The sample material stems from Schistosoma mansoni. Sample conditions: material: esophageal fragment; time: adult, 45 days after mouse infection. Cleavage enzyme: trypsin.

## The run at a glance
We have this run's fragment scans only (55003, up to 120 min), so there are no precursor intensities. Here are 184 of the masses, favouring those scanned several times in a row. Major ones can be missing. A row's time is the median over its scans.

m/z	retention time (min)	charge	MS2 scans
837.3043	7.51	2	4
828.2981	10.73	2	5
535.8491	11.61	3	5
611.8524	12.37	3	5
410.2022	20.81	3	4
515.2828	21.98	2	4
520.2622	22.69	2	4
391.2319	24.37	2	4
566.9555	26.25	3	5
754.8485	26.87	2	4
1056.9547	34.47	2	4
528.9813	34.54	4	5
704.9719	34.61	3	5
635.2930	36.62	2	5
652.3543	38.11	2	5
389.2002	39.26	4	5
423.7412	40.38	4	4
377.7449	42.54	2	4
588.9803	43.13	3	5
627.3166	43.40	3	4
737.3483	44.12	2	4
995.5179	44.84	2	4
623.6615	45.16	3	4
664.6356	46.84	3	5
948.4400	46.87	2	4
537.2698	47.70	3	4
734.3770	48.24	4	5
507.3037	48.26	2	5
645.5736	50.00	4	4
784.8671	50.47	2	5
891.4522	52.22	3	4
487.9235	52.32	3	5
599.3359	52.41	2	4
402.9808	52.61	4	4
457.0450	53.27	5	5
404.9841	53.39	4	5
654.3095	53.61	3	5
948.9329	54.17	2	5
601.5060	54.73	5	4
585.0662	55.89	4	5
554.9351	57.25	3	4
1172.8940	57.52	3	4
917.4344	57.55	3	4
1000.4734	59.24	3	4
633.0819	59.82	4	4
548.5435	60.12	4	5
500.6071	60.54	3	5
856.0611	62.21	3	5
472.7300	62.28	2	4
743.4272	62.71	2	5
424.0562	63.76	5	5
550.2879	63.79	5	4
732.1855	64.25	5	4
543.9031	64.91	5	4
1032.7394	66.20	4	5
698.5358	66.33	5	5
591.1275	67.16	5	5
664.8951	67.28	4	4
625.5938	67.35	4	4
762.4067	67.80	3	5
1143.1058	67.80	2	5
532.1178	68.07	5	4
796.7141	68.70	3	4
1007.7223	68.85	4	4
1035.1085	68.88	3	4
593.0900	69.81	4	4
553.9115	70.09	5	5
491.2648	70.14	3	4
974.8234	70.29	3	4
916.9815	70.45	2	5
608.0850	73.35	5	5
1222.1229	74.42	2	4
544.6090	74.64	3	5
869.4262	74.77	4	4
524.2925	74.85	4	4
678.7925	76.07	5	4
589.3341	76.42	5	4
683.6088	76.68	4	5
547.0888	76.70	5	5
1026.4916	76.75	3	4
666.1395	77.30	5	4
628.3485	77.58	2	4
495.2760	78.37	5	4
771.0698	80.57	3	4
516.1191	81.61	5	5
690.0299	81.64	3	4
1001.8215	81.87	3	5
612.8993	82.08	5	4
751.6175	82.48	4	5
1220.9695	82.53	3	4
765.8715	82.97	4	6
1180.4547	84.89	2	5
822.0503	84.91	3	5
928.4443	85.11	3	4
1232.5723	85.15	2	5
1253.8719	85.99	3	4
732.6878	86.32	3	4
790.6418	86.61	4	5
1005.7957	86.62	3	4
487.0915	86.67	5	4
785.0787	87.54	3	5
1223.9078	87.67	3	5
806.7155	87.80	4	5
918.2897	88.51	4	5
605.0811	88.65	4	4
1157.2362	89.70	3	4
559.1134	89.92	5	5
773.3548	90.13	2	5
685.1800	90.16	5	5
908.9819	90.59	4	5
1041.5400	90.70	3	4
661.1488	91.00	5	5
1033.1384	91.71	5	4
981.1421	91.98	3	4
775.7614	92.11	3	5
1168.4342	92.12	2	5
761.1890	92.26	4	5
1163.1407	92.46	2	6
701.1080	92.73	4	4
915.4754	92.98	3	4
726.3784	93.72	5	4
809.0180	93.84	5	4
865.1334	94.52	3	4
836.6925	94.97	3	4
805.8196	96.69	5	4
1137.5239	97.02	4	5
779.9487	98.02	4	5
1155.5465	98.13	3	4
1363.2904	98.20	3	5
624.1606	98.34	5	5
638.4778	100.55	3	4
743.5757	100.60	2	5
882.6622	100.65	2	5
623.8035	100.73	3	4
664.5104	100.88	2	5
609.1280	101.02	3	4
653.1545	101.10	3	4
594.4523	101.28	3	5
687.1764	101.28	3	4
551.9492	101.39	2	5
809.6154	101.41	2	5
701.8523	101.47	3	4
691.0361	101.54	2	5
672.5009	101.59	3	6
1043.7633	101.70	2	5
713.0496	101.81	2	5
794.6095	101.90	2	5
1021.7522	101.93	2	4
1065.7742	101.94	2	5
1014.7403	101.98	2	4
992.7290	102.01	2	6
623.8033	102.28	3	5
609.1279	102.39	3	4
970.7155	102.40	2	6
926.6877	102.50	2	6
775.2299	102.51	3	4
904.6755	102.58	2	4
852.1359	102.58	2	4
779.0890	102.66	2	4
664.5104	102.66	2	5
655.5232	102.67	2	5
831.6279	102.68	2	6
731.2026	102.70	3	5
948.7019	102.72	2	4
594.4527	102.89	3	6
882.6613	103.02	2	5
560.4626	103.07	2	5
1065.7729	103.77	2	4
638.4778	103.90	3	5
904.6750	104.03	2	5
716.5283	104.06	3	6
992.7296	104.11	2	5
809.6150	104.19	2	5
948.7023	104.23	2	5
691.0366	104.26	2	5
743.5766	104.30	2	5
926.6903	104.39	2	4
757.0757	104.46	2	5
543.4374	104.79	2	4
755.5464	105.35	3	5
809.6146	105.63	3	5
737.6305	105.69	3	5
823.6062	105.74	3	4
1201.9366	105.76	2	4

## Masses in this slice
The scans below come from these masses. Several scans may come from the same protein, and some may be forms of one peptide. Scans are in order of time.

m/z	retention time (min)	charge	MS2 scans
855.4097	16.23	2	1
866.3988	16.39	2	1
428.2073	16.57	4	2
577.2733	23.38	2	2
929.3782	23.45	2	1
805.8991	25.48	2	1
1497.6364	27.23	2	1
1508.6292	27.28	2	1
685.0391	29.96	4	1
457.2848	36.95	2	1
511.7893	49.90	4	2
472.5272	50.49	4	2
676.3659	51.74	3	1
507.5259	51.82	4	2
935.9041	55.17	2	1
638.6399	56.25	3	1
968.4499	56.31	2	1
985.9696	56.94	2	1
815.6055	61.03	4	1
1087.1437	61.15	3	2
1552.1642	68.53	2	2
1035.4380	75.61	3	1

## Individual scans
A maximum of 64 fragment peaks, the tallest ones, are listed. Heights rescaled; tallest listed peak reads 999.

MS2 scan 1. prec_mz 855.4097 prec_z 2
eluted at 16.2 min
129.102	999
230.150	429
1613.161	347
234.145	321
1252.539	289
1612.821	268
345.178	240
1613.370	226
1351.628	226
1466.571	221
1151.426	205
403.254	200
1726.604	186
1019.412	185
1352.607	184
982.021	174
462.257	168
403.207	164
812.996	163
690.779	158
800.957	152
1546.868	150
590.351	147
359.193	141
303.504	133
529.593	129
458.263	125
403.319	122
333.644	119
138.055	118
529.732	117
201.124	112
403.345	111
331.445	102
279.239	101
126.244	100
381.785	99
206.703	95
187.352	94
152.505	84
Ranking:
- TKEVSDDESEKVESK, fairly high, 90%
Protein: Putative heat shock protein (A0A3Q0KHG3)
Annotated peaks: 129.10 = y1-H2O, 230.15 = b2, 234.15 = y2, 345.18 = y3-H2O, 359.19 = b3, 458.26 = b4, 462.26 = y4, 590.35 = y5, 1351.63 = y12

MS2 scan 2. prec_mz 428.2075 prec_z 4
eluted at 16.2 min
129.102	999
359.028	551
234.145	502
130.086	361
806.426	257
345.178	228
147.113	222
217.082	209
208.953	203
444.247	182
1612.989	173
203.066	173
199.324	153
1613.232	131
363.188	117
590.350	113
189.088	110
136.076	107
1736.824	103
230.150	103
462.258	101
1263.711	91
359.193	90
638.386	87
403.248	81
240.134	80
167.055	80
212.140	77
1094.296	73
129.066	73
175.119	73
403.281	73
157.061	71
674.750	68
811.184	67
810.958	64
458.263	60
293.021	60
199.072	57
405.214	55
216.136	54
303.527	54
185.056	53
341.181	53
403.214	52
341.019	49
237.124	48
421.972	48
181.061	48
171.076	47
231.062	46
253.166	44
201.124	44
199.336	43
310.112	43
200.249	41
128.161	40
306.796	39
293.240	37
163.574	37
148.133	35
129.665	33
Same neutral mass as scan 1, in a different charge state and at about the same time. Shared peaks include that scan's b2, b3, b4, y2, y4 and y5.
Ranking:
- TKEVSDDESEKVESK, high, 99%
Protein: Putative heat shock protein (A0A3Q0KHG3)
Annotated peaks: 129.10 = y1-H2O, 130.09 = y1-NH3, 147.11 = y1, 212.14 = b2-H2O, 216.14 = y2-H2O, 230.15 = b2, 234.15 = y2, 341.18 = b3-H2O, 345.18 = y3-H2O, 359.19 = b3, 363.19 = y3, 444.25 = y4-H2O, 458.26 = b4, 462.26 = y4, 590.35 = y5, 806.43 = y7

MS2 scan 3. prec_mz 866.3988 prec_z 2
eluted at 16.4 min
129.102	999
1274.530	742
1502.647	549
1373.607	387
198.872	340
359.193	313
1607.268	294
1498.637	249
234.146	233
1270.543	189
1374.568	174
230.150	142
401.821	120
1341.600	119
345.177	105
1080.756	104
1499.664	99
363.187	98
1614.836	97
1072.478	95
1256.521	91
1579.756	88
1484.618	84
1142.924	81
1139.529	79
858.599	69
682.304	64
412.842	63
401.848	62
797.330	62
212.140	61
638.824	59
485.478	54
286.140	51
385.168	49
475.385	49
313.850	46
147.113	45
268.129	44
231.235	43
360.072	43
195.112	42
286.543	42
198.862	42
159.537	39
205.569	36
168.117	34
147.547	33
Against scan 1, the neutral mass is about 21.98 Da heavier. Recurring here: that scan's b2, b3 and y2. Moved by the same mass: that scan's y12 to 1373.61.
Ranking:
- TKEVSDDESEKVESK, carrying a sodium ion in place of a proton (+21.982 Da) at an undetermined site, fairly high, 90%
Protein: Putative heat shock protein (A0A3Q0KHG3)
Annotated peaks: 129.10 = y1-H2O, 147.11 = y1, 212.14 = b2-H2O, 230.15 = b2, 234.15 = y2, 345.18 = y3-H2O, 359.19 = b3, 363.19 = y3, 797.33 = b7, 1072.48 = y9, 1256.52 = y11-H2O, 1270.54 = b11, 1274.53 = y11, 1373.61 = y12, 1502.65 = y13

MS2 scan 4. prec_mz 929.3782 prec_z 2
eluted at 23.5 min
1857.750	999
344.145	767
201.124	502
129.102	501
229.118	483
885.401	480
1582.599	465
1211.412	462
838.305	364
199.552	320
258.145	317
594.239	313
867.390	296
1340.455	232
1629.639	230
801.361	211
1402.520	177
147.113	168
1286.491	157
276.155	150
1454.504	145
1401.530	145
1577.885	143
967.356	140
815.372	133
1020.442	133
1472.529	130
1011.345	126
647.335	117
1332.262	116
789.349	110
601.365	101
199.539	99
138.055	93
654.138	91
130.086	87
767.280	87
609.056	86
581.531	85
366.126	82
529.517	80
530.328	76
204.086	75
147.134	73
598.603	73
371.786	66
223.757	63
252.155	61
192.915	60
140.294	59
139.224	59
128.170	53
Ranking:
- VEDLDEDEEDENKEK, carrying a sodium ion in place of a proton (+21.982 Da) at an undetermined site, fairly high, 90%
Protein: Putative heat shock protein (A0A3Q0KHG3)
Annotated peaks: 129.10 = y1-H2O, 130.09 = y1-NH3, 147.11 = y1, 201.12 = a2, 229.12 = b2, 258.15 = y2-H2O, 276.16 = y2, 344.15 = b3, 366.13 = internal-DLD[Cation:Na], 594.24 = b5, 647.34 = y5, 838.31 = b7, 967.36 = b8, 1020.44 = y8, 1211.41 = b10, 1340.46 = b11, 1401.53 = y11, 1454.50 = b12, 1582.60 = b13, 1629.64 = y13, 1857.75 = parent

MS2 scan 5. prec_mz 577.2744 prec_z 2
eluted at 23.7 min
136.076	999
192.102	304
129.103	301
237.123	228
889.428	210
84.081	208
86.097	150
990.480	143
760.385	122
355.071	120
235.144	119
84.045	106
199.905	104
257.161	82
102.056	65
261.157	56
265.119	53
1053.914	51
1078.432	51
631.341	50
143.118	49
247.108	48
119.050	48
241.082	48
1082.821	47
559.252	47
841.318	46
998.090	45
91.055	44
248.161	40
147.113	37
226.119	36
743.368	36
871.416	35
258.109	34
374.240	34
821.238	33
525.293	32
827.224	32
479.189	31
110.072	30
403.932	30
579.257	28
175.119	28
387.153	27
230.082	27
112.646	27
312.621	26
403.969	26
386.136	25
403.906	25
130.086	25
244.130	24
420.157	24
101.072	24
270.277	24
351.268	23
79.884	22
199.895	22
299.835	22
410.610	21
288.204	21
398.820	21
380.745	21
Ranking:
- YTEEEQLNK, high, 99%
Protein: Putative heat shock protein (A0A3Q0KHG3)
Annotated peaks: 84.05 = immonium E-H2O, 84.08 = immonium K-NH3, 86.10 = immonium L/I, 101.07 = immonium Q, 102.06 = immonium E, 129.10 = y1-H2O, 130.09 = y1-NH3, 136.08 = immonium Y, 147.11 = y1, 237.12 = a2, 244.13 = y2-NH3, 247.11 = b2-H2O, 258.11 = internal-EQ, 261.16 = y2, 265.12 = b2, 374.24 = y3, 387.15 = internal-EEQ, 631.34 = y5, 760.39 = y6, 871.42 = y7-H2O, 889.43 = y7, 990.48 = y8

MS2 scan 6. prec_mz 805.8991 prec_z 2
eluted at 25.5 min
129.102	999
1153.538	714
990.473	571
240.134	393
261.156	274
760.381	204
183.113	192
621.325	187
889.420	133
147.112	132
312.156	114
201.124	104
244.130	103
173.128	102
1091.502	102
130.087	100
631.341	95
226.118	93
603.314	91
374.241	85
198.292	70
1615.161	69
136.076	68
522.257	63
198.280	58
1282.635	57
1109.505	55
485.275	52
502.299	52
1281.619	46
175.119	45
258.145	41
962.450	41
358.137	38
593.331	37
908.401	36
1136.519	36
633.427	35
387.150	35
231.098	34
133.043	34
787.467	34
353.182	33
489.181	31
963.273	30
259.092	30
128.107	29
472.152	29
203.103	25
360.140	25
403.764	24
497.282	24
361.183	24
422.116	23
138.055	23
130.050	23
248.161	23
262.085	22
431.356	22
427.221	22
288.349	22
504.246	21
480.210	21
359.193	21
Relative to scan 5, this peptide measures about 457.25 Da heavier. The peaks in common include that scan's y1, y2, y3, y5, y6, y7 and y8.
Ranking:
- VTEKYTEEEQLNK, high, 99%
Protein: Putative heat shock protein (A0A3Q0KHG3)
Annotated peaks: 129.10 = y1-H2O, 130.09 = y1-NH3, 136.08 = immonium Y, 147.11 = y1, 173.13 = a2, 183.11 = b2-H2O, 201.12 = b2, 203.10 = internal-TE-CO, 231.10 = internal-TE, 240.13 = internal-EK-H2O, 244.13 = y2-NH3, 258.15 = internal-EK, 259.09 = internal-EE, 261.16 = y2, 312.16 = b3-H2O, 359.19 = internal-TEK, 360.14 = internal-TEE, 374.24 = y3, 387.15 = internal-EEQ, 485.28 = y4-NH3, 489.18 = internal-TEEE, 502.30 = y4, 522.26 = internal-TEKY, 593.33 = a5, 603.31 = b5-H2O, 621.33 = b5, 631.34 = y5, 760.38 = y6, 889.42 = y7, 962.45 = b8-H2O, 990.47 = y8, 1109.51 = b9, 1136.52 = y9-NH3, 1153.54 = y9

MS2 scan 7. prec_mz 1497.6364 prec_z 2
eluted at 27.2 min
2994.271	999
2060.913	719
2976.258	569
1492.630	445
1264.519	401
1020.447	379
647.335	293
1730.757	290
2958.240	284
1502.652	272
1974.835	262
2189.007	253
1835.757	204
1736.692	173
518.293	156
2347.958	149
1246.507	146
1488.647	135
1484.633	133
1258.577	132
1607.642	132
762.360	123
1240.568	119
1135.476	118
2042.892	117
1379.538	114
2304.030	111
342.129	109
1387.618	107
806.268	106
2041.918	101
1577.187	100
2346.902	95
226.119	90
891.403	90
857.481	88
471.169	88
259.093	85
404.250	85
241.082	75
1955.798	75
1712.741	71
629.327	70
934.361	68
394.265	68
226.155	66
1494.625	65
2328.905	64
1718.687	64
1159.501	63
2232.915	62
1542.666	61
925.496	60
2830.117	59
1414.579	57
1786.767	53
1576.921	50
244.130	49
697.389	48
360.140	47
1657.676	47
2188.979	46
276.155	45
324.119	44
Compared with scan 4, this peptide measures about 1136.52 Da heavier. Recurring here: that scan's y2, y5 and y8. Shifted by that mass: scan 4's b5 to 1730.76 (b15 here), b7 to 1974.84 (b17 here), b10 to 2347.96 (b20 here).
Ranking:
- ETEESDDKPKVEDLDEDEEDENKEK, fairly high, 95%
Protein: Putative heat shock protein (A0A3Q0KHG3)
Annotated peaks: 226.16 = internal-KP, 241.08 = internal-EE-H2O, 244.13 = internal-DK, 259.09 = internal-EE, 276.16 = y2, 342.13 = b3-H2O, 360.14 = b3, 404.25 = y3, 471.17 = b4-H2O, 518.29 = y4, 629.33 = y5-H2O, 647.34 = y5, 762.36 = y6, 806.27 = b7, 891.40 = y7, 934.36 = b8, 1020.45 = y8, 1135.48 = y9, 1159.50 = b10, 1240.57 = b11-H2O, 1246.51 = y10-H2O, 1258.58 = b11, 1264.52 = y10, 1379.54 = y11, 1387.62 = b12, 1484.63 = b13-H2O, 1492.63 = y12, 1502.65 = b13, 1607.64 = y13, 1712.74 = b15-H2O, 1718.69 = y14-H2O, 1730.76 = b15, 1736.69 = y14, 1835.76 = y15, 1974.84 = b17, 2042.89 = y17-H2O, 2060.91 = y17, 2189.01 = y18, 2232.92 = b19, 2304.03 = y19, 2347.96 = b20, 2994.27 = parent

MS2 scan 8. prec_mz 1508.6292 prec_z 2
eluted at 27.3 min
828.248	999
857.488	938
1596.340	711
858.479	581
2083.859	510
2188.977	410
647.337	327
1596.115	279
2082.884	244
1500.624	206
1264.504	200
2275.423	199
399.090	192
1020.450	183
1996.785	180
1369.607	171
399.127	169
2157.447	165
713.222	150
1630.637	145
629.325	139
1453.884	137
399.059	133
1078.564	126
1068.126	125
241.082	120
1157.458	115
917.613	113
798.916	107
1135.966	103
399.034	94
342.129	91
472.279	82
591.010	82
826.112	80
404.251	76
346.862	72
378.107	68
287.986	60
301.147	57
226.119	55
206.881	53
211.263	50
Ranking:
- ETEESDDKPKVEDLDEDEEDENKEK, carrying a sodium ion in place of a proton (+21.982 Da) at an undetermined site, low, 40%
- something else, low, 60%
Protein: Putative heat shock protein (A0A3Q0KHG3), if the peptide is right
Annotated peaks: 404.25 = y3, 629.33 = y5-H2O, 647.34 = y5, 713.22 = b6, 828.25 = b7, 1020.45 = y8, 1264.50 = y10, 1996.79 = b17, 2188.98 = y18

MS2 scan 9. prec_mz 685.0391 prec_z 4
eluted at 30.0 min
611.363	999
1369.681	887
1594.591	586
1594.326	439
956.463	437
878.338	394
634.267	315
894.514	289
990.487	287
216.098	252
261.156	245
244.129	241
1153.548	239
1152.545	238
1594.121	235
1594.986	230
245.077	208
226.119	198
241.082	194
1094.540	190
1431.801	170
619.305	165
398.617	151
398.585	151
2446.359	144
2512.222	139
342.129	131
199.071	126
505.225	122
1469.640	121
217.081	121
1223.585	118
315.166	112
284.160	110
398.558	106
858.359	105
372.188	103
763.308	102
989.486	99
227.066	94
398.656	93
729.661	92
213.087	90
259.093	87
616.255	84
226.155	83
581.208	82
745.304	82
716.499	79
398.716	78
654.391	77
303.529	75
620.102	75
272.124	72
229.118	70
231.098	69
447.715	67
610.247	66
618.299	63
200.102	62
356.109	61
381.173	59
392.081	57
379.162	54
Against scan 7, this peptide measures about 257.13 Da lighter. Moved by the same mass: scan 7's y4 to 261.16 (y2 here), y6 to 505.23 (y4 here), y7 to 634.27 (y5 here), y8 to 763.31 (y6 here), y9 to 878.34 (y7 here).
Ranking:
- ETEESDDKPKVEDLDEDEEDENK, fairly high, 90%
Protein: Putative heat shock protein (A0A3Q0KHG3)
Annotated peaks: 213.09 = b2-H2O, 231.10 = b2, 244.13 = y2-NH3, 261.16 = y2, 342.13 = b3-H2O, 372.19 = y3-H2O, 505.23 = y4, 616.26 = y5-H2O, 634.27 = y5, 745.30 = y6-H2O, 763.31 = y6, 878.34 = y7

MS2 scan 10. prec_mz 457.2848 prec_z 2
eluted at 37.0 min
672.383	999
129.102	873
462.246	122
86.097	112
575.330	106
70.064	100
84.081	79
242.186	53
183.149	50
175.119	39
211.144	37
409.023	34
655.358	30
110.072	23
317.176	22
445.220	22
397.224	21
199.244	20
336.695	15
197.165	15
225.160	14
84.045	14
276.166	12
Ranking:
- LKPLWTR, high, 99%
Protein: Putative heat shock protein (A0A3Q0KHG3)
Annotated peaks: 70.06 = immonium P, 84.08 = immonium K-NH3, 86.10 = immonium L/I, 175.12 = y1, 183.15 = internal-PL-CO, 211.14 = internal-PL, 225.16 = b2-NH3, 242.19 = b2, 276.17 = y2, 336.70 = y5^2, 397.22 = internal-PLW, 445.22 = y3-NH3, 462.25 = y3, 575.33 = y4, 655.36 = y5-NH3, 672.38 = y5

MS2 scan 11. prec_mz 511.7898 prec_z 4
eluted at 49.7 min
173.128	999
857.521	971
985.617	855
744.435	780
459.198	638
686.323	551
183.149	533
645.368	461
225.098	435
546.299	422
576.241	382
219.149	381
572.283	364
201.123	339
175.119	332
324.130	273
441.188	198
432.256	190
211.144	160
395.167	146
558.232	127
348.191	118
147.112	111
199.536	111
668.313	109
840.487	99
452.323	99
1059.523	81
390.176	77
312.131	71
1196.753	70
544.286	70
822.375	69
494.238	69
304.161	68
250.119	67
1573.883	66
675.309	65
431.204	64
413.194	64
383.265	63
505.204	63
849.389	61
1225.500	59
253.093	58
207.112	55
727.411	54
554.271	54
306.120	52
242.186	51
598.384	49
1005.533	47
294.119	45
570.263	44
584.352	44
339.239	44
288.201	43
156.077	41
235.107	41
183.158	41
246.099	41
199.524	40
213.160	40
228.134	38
Ranking:
- HSSFINYPIKLVVNKER, high, 99%
Protein: Putative heat shock protein (A0A3Q0KHG3)
Annotated peaks: 175.12 = y1, 183.15 = internal-PI-CO, 207.11 = internal-SF-CO, 211.14 = internal-PI, 213.16 = internal-LV, 225.10 = b2, 228.13 = internal-IN, 235.11 = internal-SF, 242.19 = internal-IK, 294.12 = b3-H2O, 304.16 = y2, 312.13 = b3, 339.24 = internal-PIK, 348.19 = internal-SFI, 431.20 = a4, 432.26 = y3, 441.19 = b4-H2O, 452.32 = internal-PIKL, 459.20 = b4, 544.29 = a5, 546.30 = y4, 554.27 = b5-H2O, 572.28 = b5, 598.38 = y10^2, 645.37 = y5, 668.31 = b6-H2O, 686.32 = b6, 727.41 = y6-NH3, 744.44 = y6, 840.49 = y7-NH3, 849.39 = b7, 857.52 = y7, 985.62 = y8, 1059.52 = b9

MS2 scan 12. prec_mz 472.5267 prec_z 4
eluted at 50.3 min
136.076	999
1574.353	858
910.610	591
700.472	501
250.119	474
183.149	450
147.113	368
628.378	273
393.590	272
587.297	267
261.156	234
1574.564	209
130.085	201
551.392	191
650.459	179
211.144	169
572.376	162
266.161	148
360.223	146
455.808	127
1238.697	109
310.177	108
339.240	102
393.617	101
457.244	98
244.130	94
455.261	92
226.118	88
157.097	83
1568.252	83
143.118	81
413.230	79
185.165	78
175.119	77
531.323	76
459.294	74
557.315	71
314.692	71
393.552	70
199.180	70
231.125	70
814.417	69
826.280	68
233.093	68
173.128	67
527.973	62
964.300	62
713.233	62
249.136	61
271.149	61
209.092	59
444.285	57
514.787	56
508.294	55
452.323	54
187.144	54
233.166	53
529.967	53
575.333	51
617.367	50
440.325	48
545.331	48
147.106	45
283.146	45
Ranking:
- KHSSFINYPIKLVVNK, high, 99%
Protein: Putative heat shock protein (A0A3Q0KHG3)
Annotated peaks: 130.09 = y1-NH3, 136.08 = immonium Y, 147.11 = y1, 183.15 = internal-PI-CO, 211.14 = internal-PI, 244.13 = y2-NH3, 249.14 = b2-NH3, 261.16 = y2, 266.16 = b2, 339.24 = internal-PIK, 360.22 = y3, 440.33 = internal-KLVV, 452.32 = internal-PIKL, 455.81 = y8^2, 459.29 = y4, 551.39 = internal-PIKLV, 572.38 = y5, 587.30 = b5, 650.46 = internal-PIKLVV, 700.47 = y6, 814.42 = b7, 910.61 = y8

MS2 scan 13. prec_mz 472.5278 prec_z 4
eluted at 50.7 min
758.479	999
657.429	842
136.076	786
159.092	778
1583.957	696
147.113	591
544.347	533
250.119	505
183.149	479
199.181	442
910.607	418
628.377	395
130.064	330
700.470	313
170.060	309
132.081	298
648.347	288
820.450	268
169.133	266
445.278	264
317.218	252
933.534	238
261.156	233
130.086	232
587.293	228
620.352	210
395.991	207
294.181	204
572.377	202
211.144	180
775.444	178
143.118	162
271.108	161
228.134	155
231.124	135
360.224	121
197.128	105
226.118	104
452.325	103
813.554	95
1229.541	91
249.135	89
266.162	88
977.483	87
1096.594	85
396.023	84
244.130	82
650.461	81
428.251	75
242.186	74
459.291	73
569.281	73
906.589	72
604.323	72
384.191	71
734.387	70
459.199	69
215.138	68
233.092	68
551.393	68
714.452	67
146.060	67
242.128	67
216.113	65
Same precursor as scan 12 and at about the same time. Recurring here: scan 12's b5, y1, y2, y3, y4, y5, y6 and y8.
Ranking:
- KHSSFINYPIKLVVNK, high, 99%
Protein: Putative heat shock protein (A0A3Q0KHG3)
Annotated peaks: 130.09 = y1-NH3, 136.08 = immonium Y, 147.11 = y1, 244.13 = y2-NH3, 249.14 = b2-NH3, 261.16 = y2, 266.16 = b2, 360.22 = y3, 452.33 = internal-PIKL, 459.20 = internal-HSSF, 459.29 = y4, 551.39 = internal-PIKLV, 569.28 = b5-H2O, 572.38 = y5, 587.29 = b5, 650.46 = internal-PIKLVV, 700.47 = y6, 813.55 = y7, 910.61 = y8, 977.48 = b8

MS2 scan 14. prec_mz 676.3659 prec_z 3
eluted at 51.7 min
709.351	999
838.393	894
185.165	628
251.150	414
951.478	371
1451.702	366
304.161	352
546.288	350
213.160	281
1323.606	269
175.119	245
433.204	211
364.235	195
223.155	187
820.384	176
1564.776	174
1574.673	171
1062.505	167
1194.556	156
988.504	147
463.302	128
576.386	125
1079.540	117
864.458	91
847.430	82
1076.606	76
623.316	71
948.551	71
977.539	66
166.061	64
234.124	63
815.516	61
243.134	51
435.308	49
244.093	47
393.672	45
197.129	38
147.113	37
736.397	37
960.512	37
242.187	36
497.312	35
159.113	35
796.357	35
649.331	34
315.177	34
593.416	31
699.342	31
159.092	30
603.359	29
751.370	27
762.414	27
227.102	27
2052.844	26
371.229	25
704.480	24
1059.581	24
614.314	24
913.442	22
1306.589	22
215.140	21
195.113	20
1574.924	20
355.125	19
Ranking:
- VILHLKEDQLEYLEER, high, 99%
Protein: Putative heat shock protein (A0A3Q0KHG3)
Annotated peaks: 175.12 = y1, 185.17 = a2, 213.16 = b2, 215.14 = internal-LE-CO, 223.16 = internal-LH-CO, 242.19 = internal-LK, 243.13 = internal-LE, 244.09 = internal-DQ, 251.15 = internal-LH, 304.16 = y2, 364.24 = internal-ILH, 371.23 = internal-LKE, 433.20 = y3, 435.31 = a4, 463.30 = b4, 546.29 = y4, 576.39 = b5, 704.48 = b6, 709.35 = y5, 815.52 = b7-H2O, 820.38 = y6-H2O, 838.39 = y6, 948.55 = b8, 951.48 = y7, 1059.58 = b9-NH3, 1062.51 = y8-NH3, 1076.61 = b9, 1079.54 = y8, 1194.56 = y9, 1306.59 = y10-NH3, 1323.61 = y10, 1451.70 = y11, 1564.78 = y12

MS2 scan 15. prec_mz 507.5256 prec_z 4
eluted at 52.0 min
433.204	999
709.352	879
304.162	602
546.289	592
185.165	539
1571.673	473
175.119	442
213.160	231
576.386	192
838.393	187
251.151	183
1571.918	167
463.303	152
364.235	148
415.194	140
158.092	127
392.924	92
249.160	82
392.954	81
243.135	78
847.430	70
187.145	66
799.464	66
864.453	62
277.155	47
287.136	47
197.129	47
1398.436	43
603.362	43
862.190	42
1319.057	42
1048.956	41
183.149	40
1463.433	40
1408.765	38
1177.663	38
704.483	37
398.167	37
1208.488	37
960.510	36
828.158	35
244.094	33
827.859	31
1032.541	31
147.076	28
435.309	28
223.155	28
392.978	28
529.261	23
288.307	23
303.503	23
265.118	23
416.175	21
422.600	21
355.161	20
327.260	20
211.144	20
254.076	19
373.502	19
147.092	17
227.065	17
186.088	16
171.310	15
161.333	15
Same neutral mass as scan 14, at another charge and at about the same time. Recurring here: scan 14's b5, b6, y1, y2, y3, y4, y5 and y6.
Ranking:
- VILHLKEDQLEYLEER, high, 99%
Protein: Putative heat shock protein (A0A3Q0KHG3)
Annotated peaks: 158.09 = y1-NH3, 175.12 = y1, 185.17 = a2, 213.16 = b2, 223.16 = internal-LH-CO, 243.14 = internal-LE, 244.09 = internal-DQ, 249.16 = internal-YL-CO, 251.15 = internal-LH, 277.16 = internal-YL, 287.14 = y2-NH3, 304.16 = y2, 364.24 = internal-ILH, 415.19 = y3-H2O, 416.18 = y3-NH3, 433.20 = y3, 435.31 = a4, 463.30 = b4, 529.26 = y4-NH3, 546.29 = y4, 576.39 = b5, 704.48 = b6, 709.35 = y5, 838.39 = y6

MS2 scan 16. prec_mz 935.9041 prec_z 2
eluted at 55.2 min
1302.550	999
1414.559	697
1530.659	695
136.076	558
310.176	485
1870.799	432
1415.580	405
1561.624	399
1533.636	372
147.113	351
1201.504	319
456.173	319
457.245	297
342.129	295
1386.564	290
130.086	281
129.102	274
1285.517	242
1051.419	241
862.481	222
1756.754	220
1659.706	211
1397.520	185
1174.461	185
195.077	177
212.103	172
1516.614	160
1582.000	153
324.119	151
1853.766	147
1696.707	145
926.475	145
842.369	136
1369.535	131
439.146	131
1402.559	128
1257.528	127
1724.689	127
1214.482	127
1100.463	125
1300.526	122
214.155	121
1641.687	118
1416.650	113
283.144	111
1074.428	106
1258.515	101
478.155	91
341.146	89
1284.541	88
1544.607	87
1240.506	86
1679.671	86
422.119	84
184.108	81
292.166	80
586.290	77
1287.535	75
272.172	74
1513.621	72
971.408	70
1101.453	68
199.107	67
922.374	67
Ranking:
- NPEDITTEEYAEFYK and a sodium ion in place of a proton (+21.982 Da), position not fixed by the fragments, fairly high, 90%
Protein: Putative heat shock protein (A0A3Q0KHG3)
Annotated peaks: 129.10 = y1-H2O, 130.09 = y1-NH3, 136.08 = immonium Y, 147.11 = y1, 184.11 = a2, 195.08 = b2-NH3, 212.10 = b2, 292.17 = y2-H2O, 310.18 = y2, 324.12 = b3-NH3, 341.15 = b3, 342.13 = internal-PED, 439.15 = b4-NH3, 456.17 = b4, 457.25 = y3, 586.29 = y4, 971.41 = y7, 1051.42 = b9, 1100.46 = y8, 1201.50 = y9, 1214.48 = b10, 1257.53 = a11, 1284.54 = y10-H2O, 1285.52 = b11, 1302.55 = y10, 1386.56 = a12, 1414.56 = b12, 1513.62 = y12-NH3, 1530.66 = y12, 1533.64 = a13, 1544.61 = b13-NH3, 1561.62 = b13, 1641.69 = y13-H2O, 1659.71 = y13, 1696.71 = a14, 1724.69 = b14, 1756.75 = y14, 1870.80 = parent

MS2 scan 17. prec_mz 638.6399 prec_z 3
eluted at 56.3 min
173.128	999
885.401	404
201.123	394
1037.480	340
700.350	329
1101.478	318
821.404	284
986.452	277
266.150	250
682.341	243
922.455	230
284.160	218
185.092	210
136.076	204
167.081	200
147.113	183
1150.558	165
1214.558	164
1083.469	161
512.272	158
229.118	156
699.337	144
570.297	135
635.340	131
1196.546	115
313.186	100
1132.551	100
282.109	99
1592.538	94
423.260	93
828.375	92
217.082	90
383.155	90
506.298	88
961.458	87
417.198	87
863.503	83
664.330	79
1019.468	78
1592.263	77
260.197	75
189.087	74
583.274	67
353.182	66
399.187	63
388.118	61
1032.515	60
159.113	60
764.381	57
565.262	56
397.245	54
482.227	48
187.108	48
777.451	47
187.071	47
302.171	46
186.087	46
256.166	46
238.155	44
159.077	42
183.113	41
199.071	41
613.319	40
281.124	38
Ranking:
- SLTDPSVLDTGEEM[Oxidation]YIK, high, 99%
Protein: Putative heat shock protein (A0A3Q0KHG3)
Annotated peaks: 136.08 = immonium Y, 147.11 = y1, 159.08 = internal-TG, 159.11 = internal-SV-CO, 167.08 = internal-PS-H2O, 173.13 = a2, 183.11 = b2-H2O, 185.09 = internal-PS, 187.07 = internal-GE, 187.11 = internal-SV, 189.09 = internal-TD-CO, 199.07 = internal-TD-H2O, 201.12 = b2, 217.08 = internal-TD, 229.12 = internal-LD, 260.20 = y2, 284.16 = b3-H2O, 302.17 = b3, 397.25 = internal-PSVL, 399.19 = b4-H2O, 417.20 = b4, 423.26 = y3, 506.30 = y4-CH4SO, 512.27 = internal-PSVLD, 570.30 = y4, 583.27 = b6-H2O, 613.32 = internal-PSVLDT, 635.34 = y5-CH4SO, 682.34 = b7-H2O, 699.34 = y5, 700.35 = b7, 764.38 = y6-CH4SO, 821.40 = y7-CH4SO, 828.38 = y6, 885.40 = y7, 922.46 = y8-CH4SO, 986.45 = y8, 1037.48 = y9-CH4SO, 1083.47 = y9-H2O, 1101.48 = y9, 1150.56 = y10-CH4SO, 1196.55 = y10-H2O, 1214.56 = y10

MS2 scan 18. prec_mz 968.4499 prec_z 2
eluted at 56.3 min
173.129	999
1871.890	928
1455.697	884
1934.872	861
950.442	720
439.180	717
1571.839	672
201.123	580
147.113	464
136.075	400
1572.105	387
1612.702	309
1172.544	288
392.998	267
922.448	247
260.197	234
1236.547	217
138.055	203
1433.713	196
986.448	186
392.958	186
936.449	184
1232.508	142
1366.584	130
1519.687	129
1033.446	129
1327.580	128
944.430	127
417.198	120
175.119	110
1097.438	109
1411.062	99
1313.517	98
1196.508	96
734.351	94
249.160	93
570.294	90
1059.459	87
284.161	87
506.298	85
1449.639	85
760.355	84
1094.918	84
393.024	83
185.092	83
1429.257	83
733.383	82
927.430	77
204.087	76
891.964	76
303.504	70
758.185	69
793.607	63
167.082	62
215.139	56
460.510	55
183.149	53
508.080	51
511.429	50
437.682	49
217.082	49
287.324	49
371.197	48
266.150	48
Ranking:
- SLTDPSVLDTGEEM[Oxidation]YIK with a sodium ion in place of a proton (+21.982 Da); the site is not settled, low, 40%
- something else, low, 60%
Protein: Putative heat shock protein (A0A3Q0KHG3), if the peptide is right
Annotated peaks: 136.08 = immonium Y, 147.11 = y1, 173.13 = a2, 201.12 = b2, 260.20 = y2, 284.16 = b3-H2O, 417.20 = b4, 506.30 = y4-CH4SO, 570.29 = y4, 760.36 = y13^2, 922.45 = a9, 936.45 = parent-CH4SO^2, 950.44 = b9, 986.45 = y8, 1059.46 = y9-CH4SO, 1172.54 = y10-CH4SO, 1236.55 = y10, 1366.58 = b13, 1449.64 = b14-CH4SO, 1455.70 = y13-CH4SO, 1519.69 = y13, 1612.70 = b15-CH4SO

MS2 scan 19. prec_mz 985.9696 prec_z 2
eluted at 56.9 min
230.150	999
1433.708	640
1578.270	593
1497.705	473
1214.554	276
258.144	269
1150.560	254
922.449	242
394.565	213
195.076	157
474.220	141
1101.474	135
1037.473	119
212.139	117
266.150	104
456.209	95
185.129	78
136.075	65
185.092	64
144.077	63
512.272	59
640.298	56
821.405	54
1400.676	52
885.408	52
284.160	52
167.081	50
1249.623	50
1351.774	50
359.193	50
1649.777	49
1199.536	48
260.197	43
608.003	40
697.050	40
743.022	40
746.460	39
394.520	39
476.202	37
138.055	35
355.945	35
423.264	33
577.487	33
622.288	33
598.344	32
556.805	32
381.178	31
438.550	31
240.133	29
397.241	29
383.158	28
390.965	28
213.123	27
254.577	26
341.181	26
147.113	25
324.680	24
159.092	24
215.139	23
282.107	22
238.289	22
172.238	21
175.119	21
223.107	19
Compared with scan 17, this peptide measures about 57.03 Da heavier. The peaks in common include that scan's y1, y2, y3, y7, y9 and y10. Shifted by that mass: that scan's b2 to 258.14, b3 to 359.19, b4 to 474.22.
Ranking:
- [Carbamidomethyl]-SLTDPSVLDTGEEM[Oxidation]YIK, medium, 70%
- something else, very low, 30%
Protein: Putative heat shock protein (A0A3Q0KHG3), if the peptide is right
Annotated peaks: 136.08 = immonium Y, 147.11 = y1, 167.08 = internal-PS-H2O, 185.09 = internal-PS, 215.14 = internal-LT, 230.15 = a2, 240.13 = b2-H2O, 258.14 = b2, 260.20 = y2, 266.15 = internal-PSV-H2O, 284.16 = internal-PSV, 341.18 = b3-H2O, 359.19 = b3, 397.24 = internal-PSVL, 423.26 = y3, 456.21 = b4-H2O, 474.22 = b4, 512.27 = internal-PSVLD, 640.30 = b6-H2O, 821.41 = y7-CH4SO, 885.41 = y7, 922.45 = y8-CH4SO, 1037.47 = y9-CH4SO, 1101.47 = y9, 1150.56 = y10-CH4SO, 1214.55 = y10, 1400.68 = y12, 1433.71 = y13-CH4SO, 1497.71 = y13

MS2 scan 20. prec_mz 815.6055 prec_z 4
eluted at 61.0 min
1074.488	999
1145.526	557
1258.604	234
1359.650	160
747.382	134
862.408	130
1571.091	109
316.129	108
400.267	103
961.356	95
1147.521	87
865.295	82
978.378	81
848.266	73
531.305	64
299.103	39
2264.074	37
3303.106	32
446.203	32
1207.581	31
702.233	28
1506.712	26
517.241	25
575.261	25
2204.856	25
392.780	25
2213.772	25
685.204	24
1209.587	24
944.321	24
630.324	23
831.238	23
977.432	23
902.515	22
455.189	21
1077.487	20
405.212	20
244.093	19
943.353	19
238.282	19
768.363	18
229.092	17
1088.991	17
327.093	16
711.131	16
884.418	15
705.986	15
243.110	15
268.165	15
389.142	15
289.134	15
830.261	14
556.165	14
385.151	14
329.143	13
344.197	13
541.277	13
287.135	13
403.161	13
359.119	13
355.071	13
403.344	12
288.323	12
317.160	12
Ranking:
- NNDDDQYIWESSAGGTFTIAPDDSEMPKR, high, 99%
Protein: Putative heat shock protein (A0A3Q0KHG3)
Annotated peaks: 229.09 = b2, 244.09 = internal-DQ, 287.14 = internal-AGGT, 316.13 = a3, 327.09 = b3-NH3, 359.12 = internal-DDQ, 385.15 = internal-WES-H2O, 400.27 = y3, 403.16 = internal-WES, 405.21 = internal-QYI, 531.31 = y4, 556.17 = b5-H2O, 685.20 = b6-NH3, 702.23 = b6, 747.38 = y6, 848.27 = b7-NH3, 862.41 = y7, 865.30 = b7, 961.36 = b8-NH3, 977.43 = y8, 978.38 = b8, 1074.49 = y9, 1145.53 = y10, 1258.60 = y11, 1359.65 = y12, 1506.71 = y13

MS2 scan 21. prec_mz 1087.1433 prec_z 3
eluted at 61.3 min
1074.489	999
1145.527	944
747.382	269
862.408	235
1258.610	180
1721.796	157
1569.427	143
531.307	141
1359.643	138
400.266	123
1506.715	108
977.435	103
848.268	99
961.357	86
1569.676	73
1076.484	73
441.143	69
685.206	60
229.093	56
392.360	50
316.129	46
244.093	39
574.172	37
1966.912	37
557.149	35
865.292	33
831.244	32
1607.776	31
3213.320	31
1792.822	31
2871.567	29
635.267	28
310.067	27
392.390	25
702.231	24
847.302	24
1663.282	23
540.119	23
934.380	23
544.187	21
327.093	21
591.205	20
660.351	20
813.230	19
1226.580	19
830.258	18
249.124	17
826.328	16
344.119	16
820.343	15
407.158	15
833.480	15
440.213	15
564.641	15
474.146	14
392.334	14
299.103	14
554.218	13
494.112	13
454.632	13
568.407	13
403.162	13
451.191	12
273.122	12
Same neutral mass as scan 20, in a different charge state and at about the same time. Shared peaks include scan 20's y6, y7, y8, y9, y10, y11, y12 and y13.
Ranking:
- NNDDDQYIWESSAGGTFTIAPDDSEMPKR, high, 99%
Protein: Putative heat shock protein (A0A3Q0KHG3)
Annotated peaks: 229.09 = b2, 244.09 = internal-DQ, 249.12 = internal-TF, 316.13 = internal-WE, 327.09 = b3-NH3, 344.12 = b3, 400.27 = y3, 403.16 = internal-WES, 407.16 = internal-DQY, 474.15 = internal-DDDQ, 531.31 = y4, 544.19 = internal-PDDSE, 557.15 = b5-NH3, 574.17 = b5, 660.35 = y5, 685.21 = b6-NH3, 702.23 = b6, 747.38 = y6, 848.27 = b7-NH3, 862.41 = y7, 865.29 = b7, 961.36 = b8-NH3, 977.44 = y8, 1074.49 = y9, 1145.53 = y10, 1258.61 = y11, 1359.64 = y12, 1506.72 = y13, 1607.78 = y14, 1966.91 = y19

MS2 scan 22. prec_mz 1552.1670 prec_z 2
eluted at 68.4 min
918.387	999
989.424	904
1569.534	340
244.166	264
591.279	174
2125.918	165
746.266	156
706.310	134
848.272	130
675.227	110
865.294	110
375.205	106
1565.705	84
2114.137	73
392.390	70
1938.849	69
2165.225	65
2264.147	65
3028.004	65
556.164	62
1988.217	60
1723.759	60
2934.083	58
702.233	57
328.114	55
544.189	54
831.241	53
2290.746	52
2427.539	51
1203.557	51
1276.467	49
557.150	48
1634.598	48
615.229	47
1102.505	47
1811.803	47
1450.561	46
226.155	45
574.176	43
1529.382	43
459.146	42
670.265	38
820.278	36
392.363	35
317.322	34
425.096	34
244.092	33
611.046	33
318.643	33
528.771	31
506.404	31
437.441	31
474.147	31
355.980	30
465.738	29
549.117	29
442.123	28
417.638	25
Compared with scan 20, the neutral mass is about 156.07 Da lighter. Shared peaks include that scan's b6 and b7. Shifted by that mass: that scan's y12 to 1203.56 (y11 here).
Ranking:
- NNDDDQYIWESSAGGTFTIAPDDSEMPK, high, 99%
Protein: Putative heat shock protein (A0A3Q0KHG3)
Annotated peaks: 226.16 = y2-H2O, 244.09 = internal-DQ, 244.17 = y2, 328.11 = internal-PDD, 375.21 = y3, 442.12 = b4-NH3, 459.15 = b4, 474.15 = internal-DDDQ, 544.19 = internal-PDDSE, 556.16 = b5-H2O, 557.15 = b5-NH3, 574.18 = b5, 591.28 = y5, 675.23 = internal-PDDSEM, 702.23 = b6, 706.31 = y6, 848.27 = b7-NH3, 865.29 = b7, 918.39 = y8, 989.42 = y9, 1102.51 = y10, 1203.56 = y11, 1276.47 = b10-NH3, 1565.71 = y15, 2125.92 = y20

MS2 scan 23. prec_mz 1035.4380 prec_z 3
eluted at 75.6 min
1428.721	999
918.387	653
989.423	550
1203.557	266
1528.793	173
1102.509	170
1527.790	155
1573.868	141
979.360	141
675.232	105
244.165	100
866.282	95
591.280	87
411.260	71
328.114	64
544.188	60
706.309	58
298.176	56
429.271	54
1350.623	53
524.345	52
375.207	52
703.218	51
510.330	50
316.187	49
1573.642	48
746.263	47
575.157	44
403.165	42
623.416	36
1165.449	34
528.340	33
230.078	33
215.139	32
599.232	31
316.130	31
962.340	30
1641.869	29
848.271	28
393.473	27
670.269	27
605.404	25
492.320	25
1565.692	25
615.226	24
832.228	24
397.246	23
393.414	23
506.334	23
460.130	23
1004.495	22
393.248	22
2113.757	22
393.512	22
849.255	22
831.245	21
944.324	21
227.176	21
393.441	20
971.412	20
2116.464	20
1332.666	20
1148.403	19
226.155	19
Relative to scan 22, the neutral mass is about 0.97 Da heavier. Recurring here: scan 22's y2, y3, y5, y6, y8, y9, y10 and y11. Shifted by that mass: scan 22's b4 to 460.13, b5 to 575.16, b6 to 703.22, b7 to 866.28.
Ranking:
- NN[Deamidated]DDDQYIWESSAGGTFTIAPDDSEMPK, medium, 70%
- N[Deamidated]NDDDQYIWESSAGGTFTIAPDDSEMPK, very low, 25%
Protein: Putative heat shock protein (A0A3Q0KHG3)
Annotated peaks, taking the likeliest candidate: 215.14 = internal-TI, 226.16 = y2-H2O, 230.08 = b2, 244.17 = y2, 316.13 = internal-WE, 328.11 = internal-PDD, 375.21 = y3, 460.13 = b4, 544.19 = internal-PDDSE, 575.16 = b5, 591.28 = y5, 675.23 = internal-PDDSEM, 703.22 = b6, 706.31 = y6, 848.27 = b7-H2O, 849.26 = b7-NH3, 866.28 = b7, 918.39 = y8, 962.34 = b8-NH3, 971.41 = y9-H2O, 979.36 = b8, 989.42 = y9, 1102.51 = y10, 1165.45 = b9, 1203.56 = y11, 1350.62 = y12

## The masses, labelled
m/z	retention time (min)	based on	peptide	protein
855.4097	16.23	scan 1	TKEVSDDESEKVESK	Putative heat shock protein (A0A3Q0KHG3)
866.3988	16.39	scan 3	TKEVSDDESEKVESK + a sodium ion in place of a proton (+21.982 Da) (site open)	Putative heat shock protein (A0A3Q0KHG3)
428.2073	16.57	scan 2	TKEVSDDESEKVESK	Putative heat shock protein (A0A3Q0KHG3)
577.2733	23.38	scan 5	YTEEEQLNK	Putative heat shock protein (A0A3Q0KHG3)
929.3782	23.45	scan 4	VEDLDEDEEDENKEK, carrying a sodium ion in place of a proton (+21.982 Da) at an undetermined site	Putative heat shock protein (A0A3Q0KHG3)
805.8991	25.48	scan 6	VTEKYTEEEQLNK	Putative heat shock protein (A0A3Q0KHG3)
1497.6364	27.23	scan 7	ETEESDDKPKVEDLDEDEEDENKEK	Putative heat shock protein (A0A3Q0KHG3)
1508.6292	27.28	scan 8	ETEESDDKPKVEDLDEDEEDENKEK with a sodium ion in place of a proton (+21.982 Da) (unlocalised) (only a guess)	Putative heat shock protein (A0A3Q0KHG3), if the peptide is right
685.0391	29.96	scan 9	ETEESDDKPKVEDLDEDEEDENK	Putative heat shock protein (A0A3Q0KHG3)
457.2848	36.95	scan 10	LKPLWTR	Putative heat shock protein (A0A3Q0KHG3)
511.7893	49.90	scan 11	HSSFINYPIKLVVNKER	Putative heat shock protein (A0A3Q0KHG3)
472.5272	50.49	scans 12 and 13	KHSSFINYPIKLVVNK	Putative heat shock protein (A0A3Q0KHG3)
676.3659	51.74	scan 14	VILHLKEDQLEYLEER	Putative heat shock protein (A0A3Q0KHG3)
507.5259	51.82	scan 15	VILHLKEDQLEYLEER	Putative heat shock protein (A0A3Q0KHG3)
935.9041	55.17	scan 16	NPEDITTEEYAEFYK and a sodium ion in place of a proton (+21.982 Da), position not fixed by the fragments	Putative heat shock protein (A0A3Q0KHG3)
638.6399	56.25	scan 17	SLTDPSVLDTGEEM[Oxidation]YIK	Putative heat shock protein (A0A3Q0KHG3)
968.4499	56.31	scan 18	SLTDPSVLDTGEEM[Oxidation]YIK, carrying a sodium ion in place of a proton (+21.982 Da) at an undetermined site (only a guess)	Putative heat shock protein (A0A3Q0KHG3), if the peptide is right
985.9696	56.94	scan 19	[Carbamidomethyl]-SLTDPSVLDTGEEM[Oxidation]YIK (uncertain)	Putative heat shock protein (A0A3Q0KHG3), if the peptide is right
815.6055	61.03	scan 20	NNDDDQYIWESSAGGTFTIAPDDSEMPKR	Putative heat shock protein (A0A3Q0KHG3)
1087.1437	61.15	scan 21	NNDDDQYIWESSAGGTFTIAPDDSEMPKR	Putative heat shock protein (A0A3Q0KHG3)
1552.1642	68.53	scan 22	NNDDDQYIWESSAGGTFTIAPDDSEMPK	Putative heat shock protein (A0A3Q0KHG3)
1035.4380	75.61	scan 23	NN[Deamidated]DDDQYIWESSAGGTFTIAPDDSEMPK (site uncertain)	Putative heat shock protein (A0A3Q0KHG3)

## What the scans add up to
- Scans 1, 2, 3, 4, 5, 6, 7, 9, 10, 11, 12, 13, 14, 15, 16, 17, 20, 21, 22 and 23: 14 peptides of Putative heat shock protein (A0A3Q0KHG3). These scans cover residues 57-73, 148-176, 180-195, 203-260 and 266-300 of its 718 residues. Scans 8, 18 and 19 may belong here too.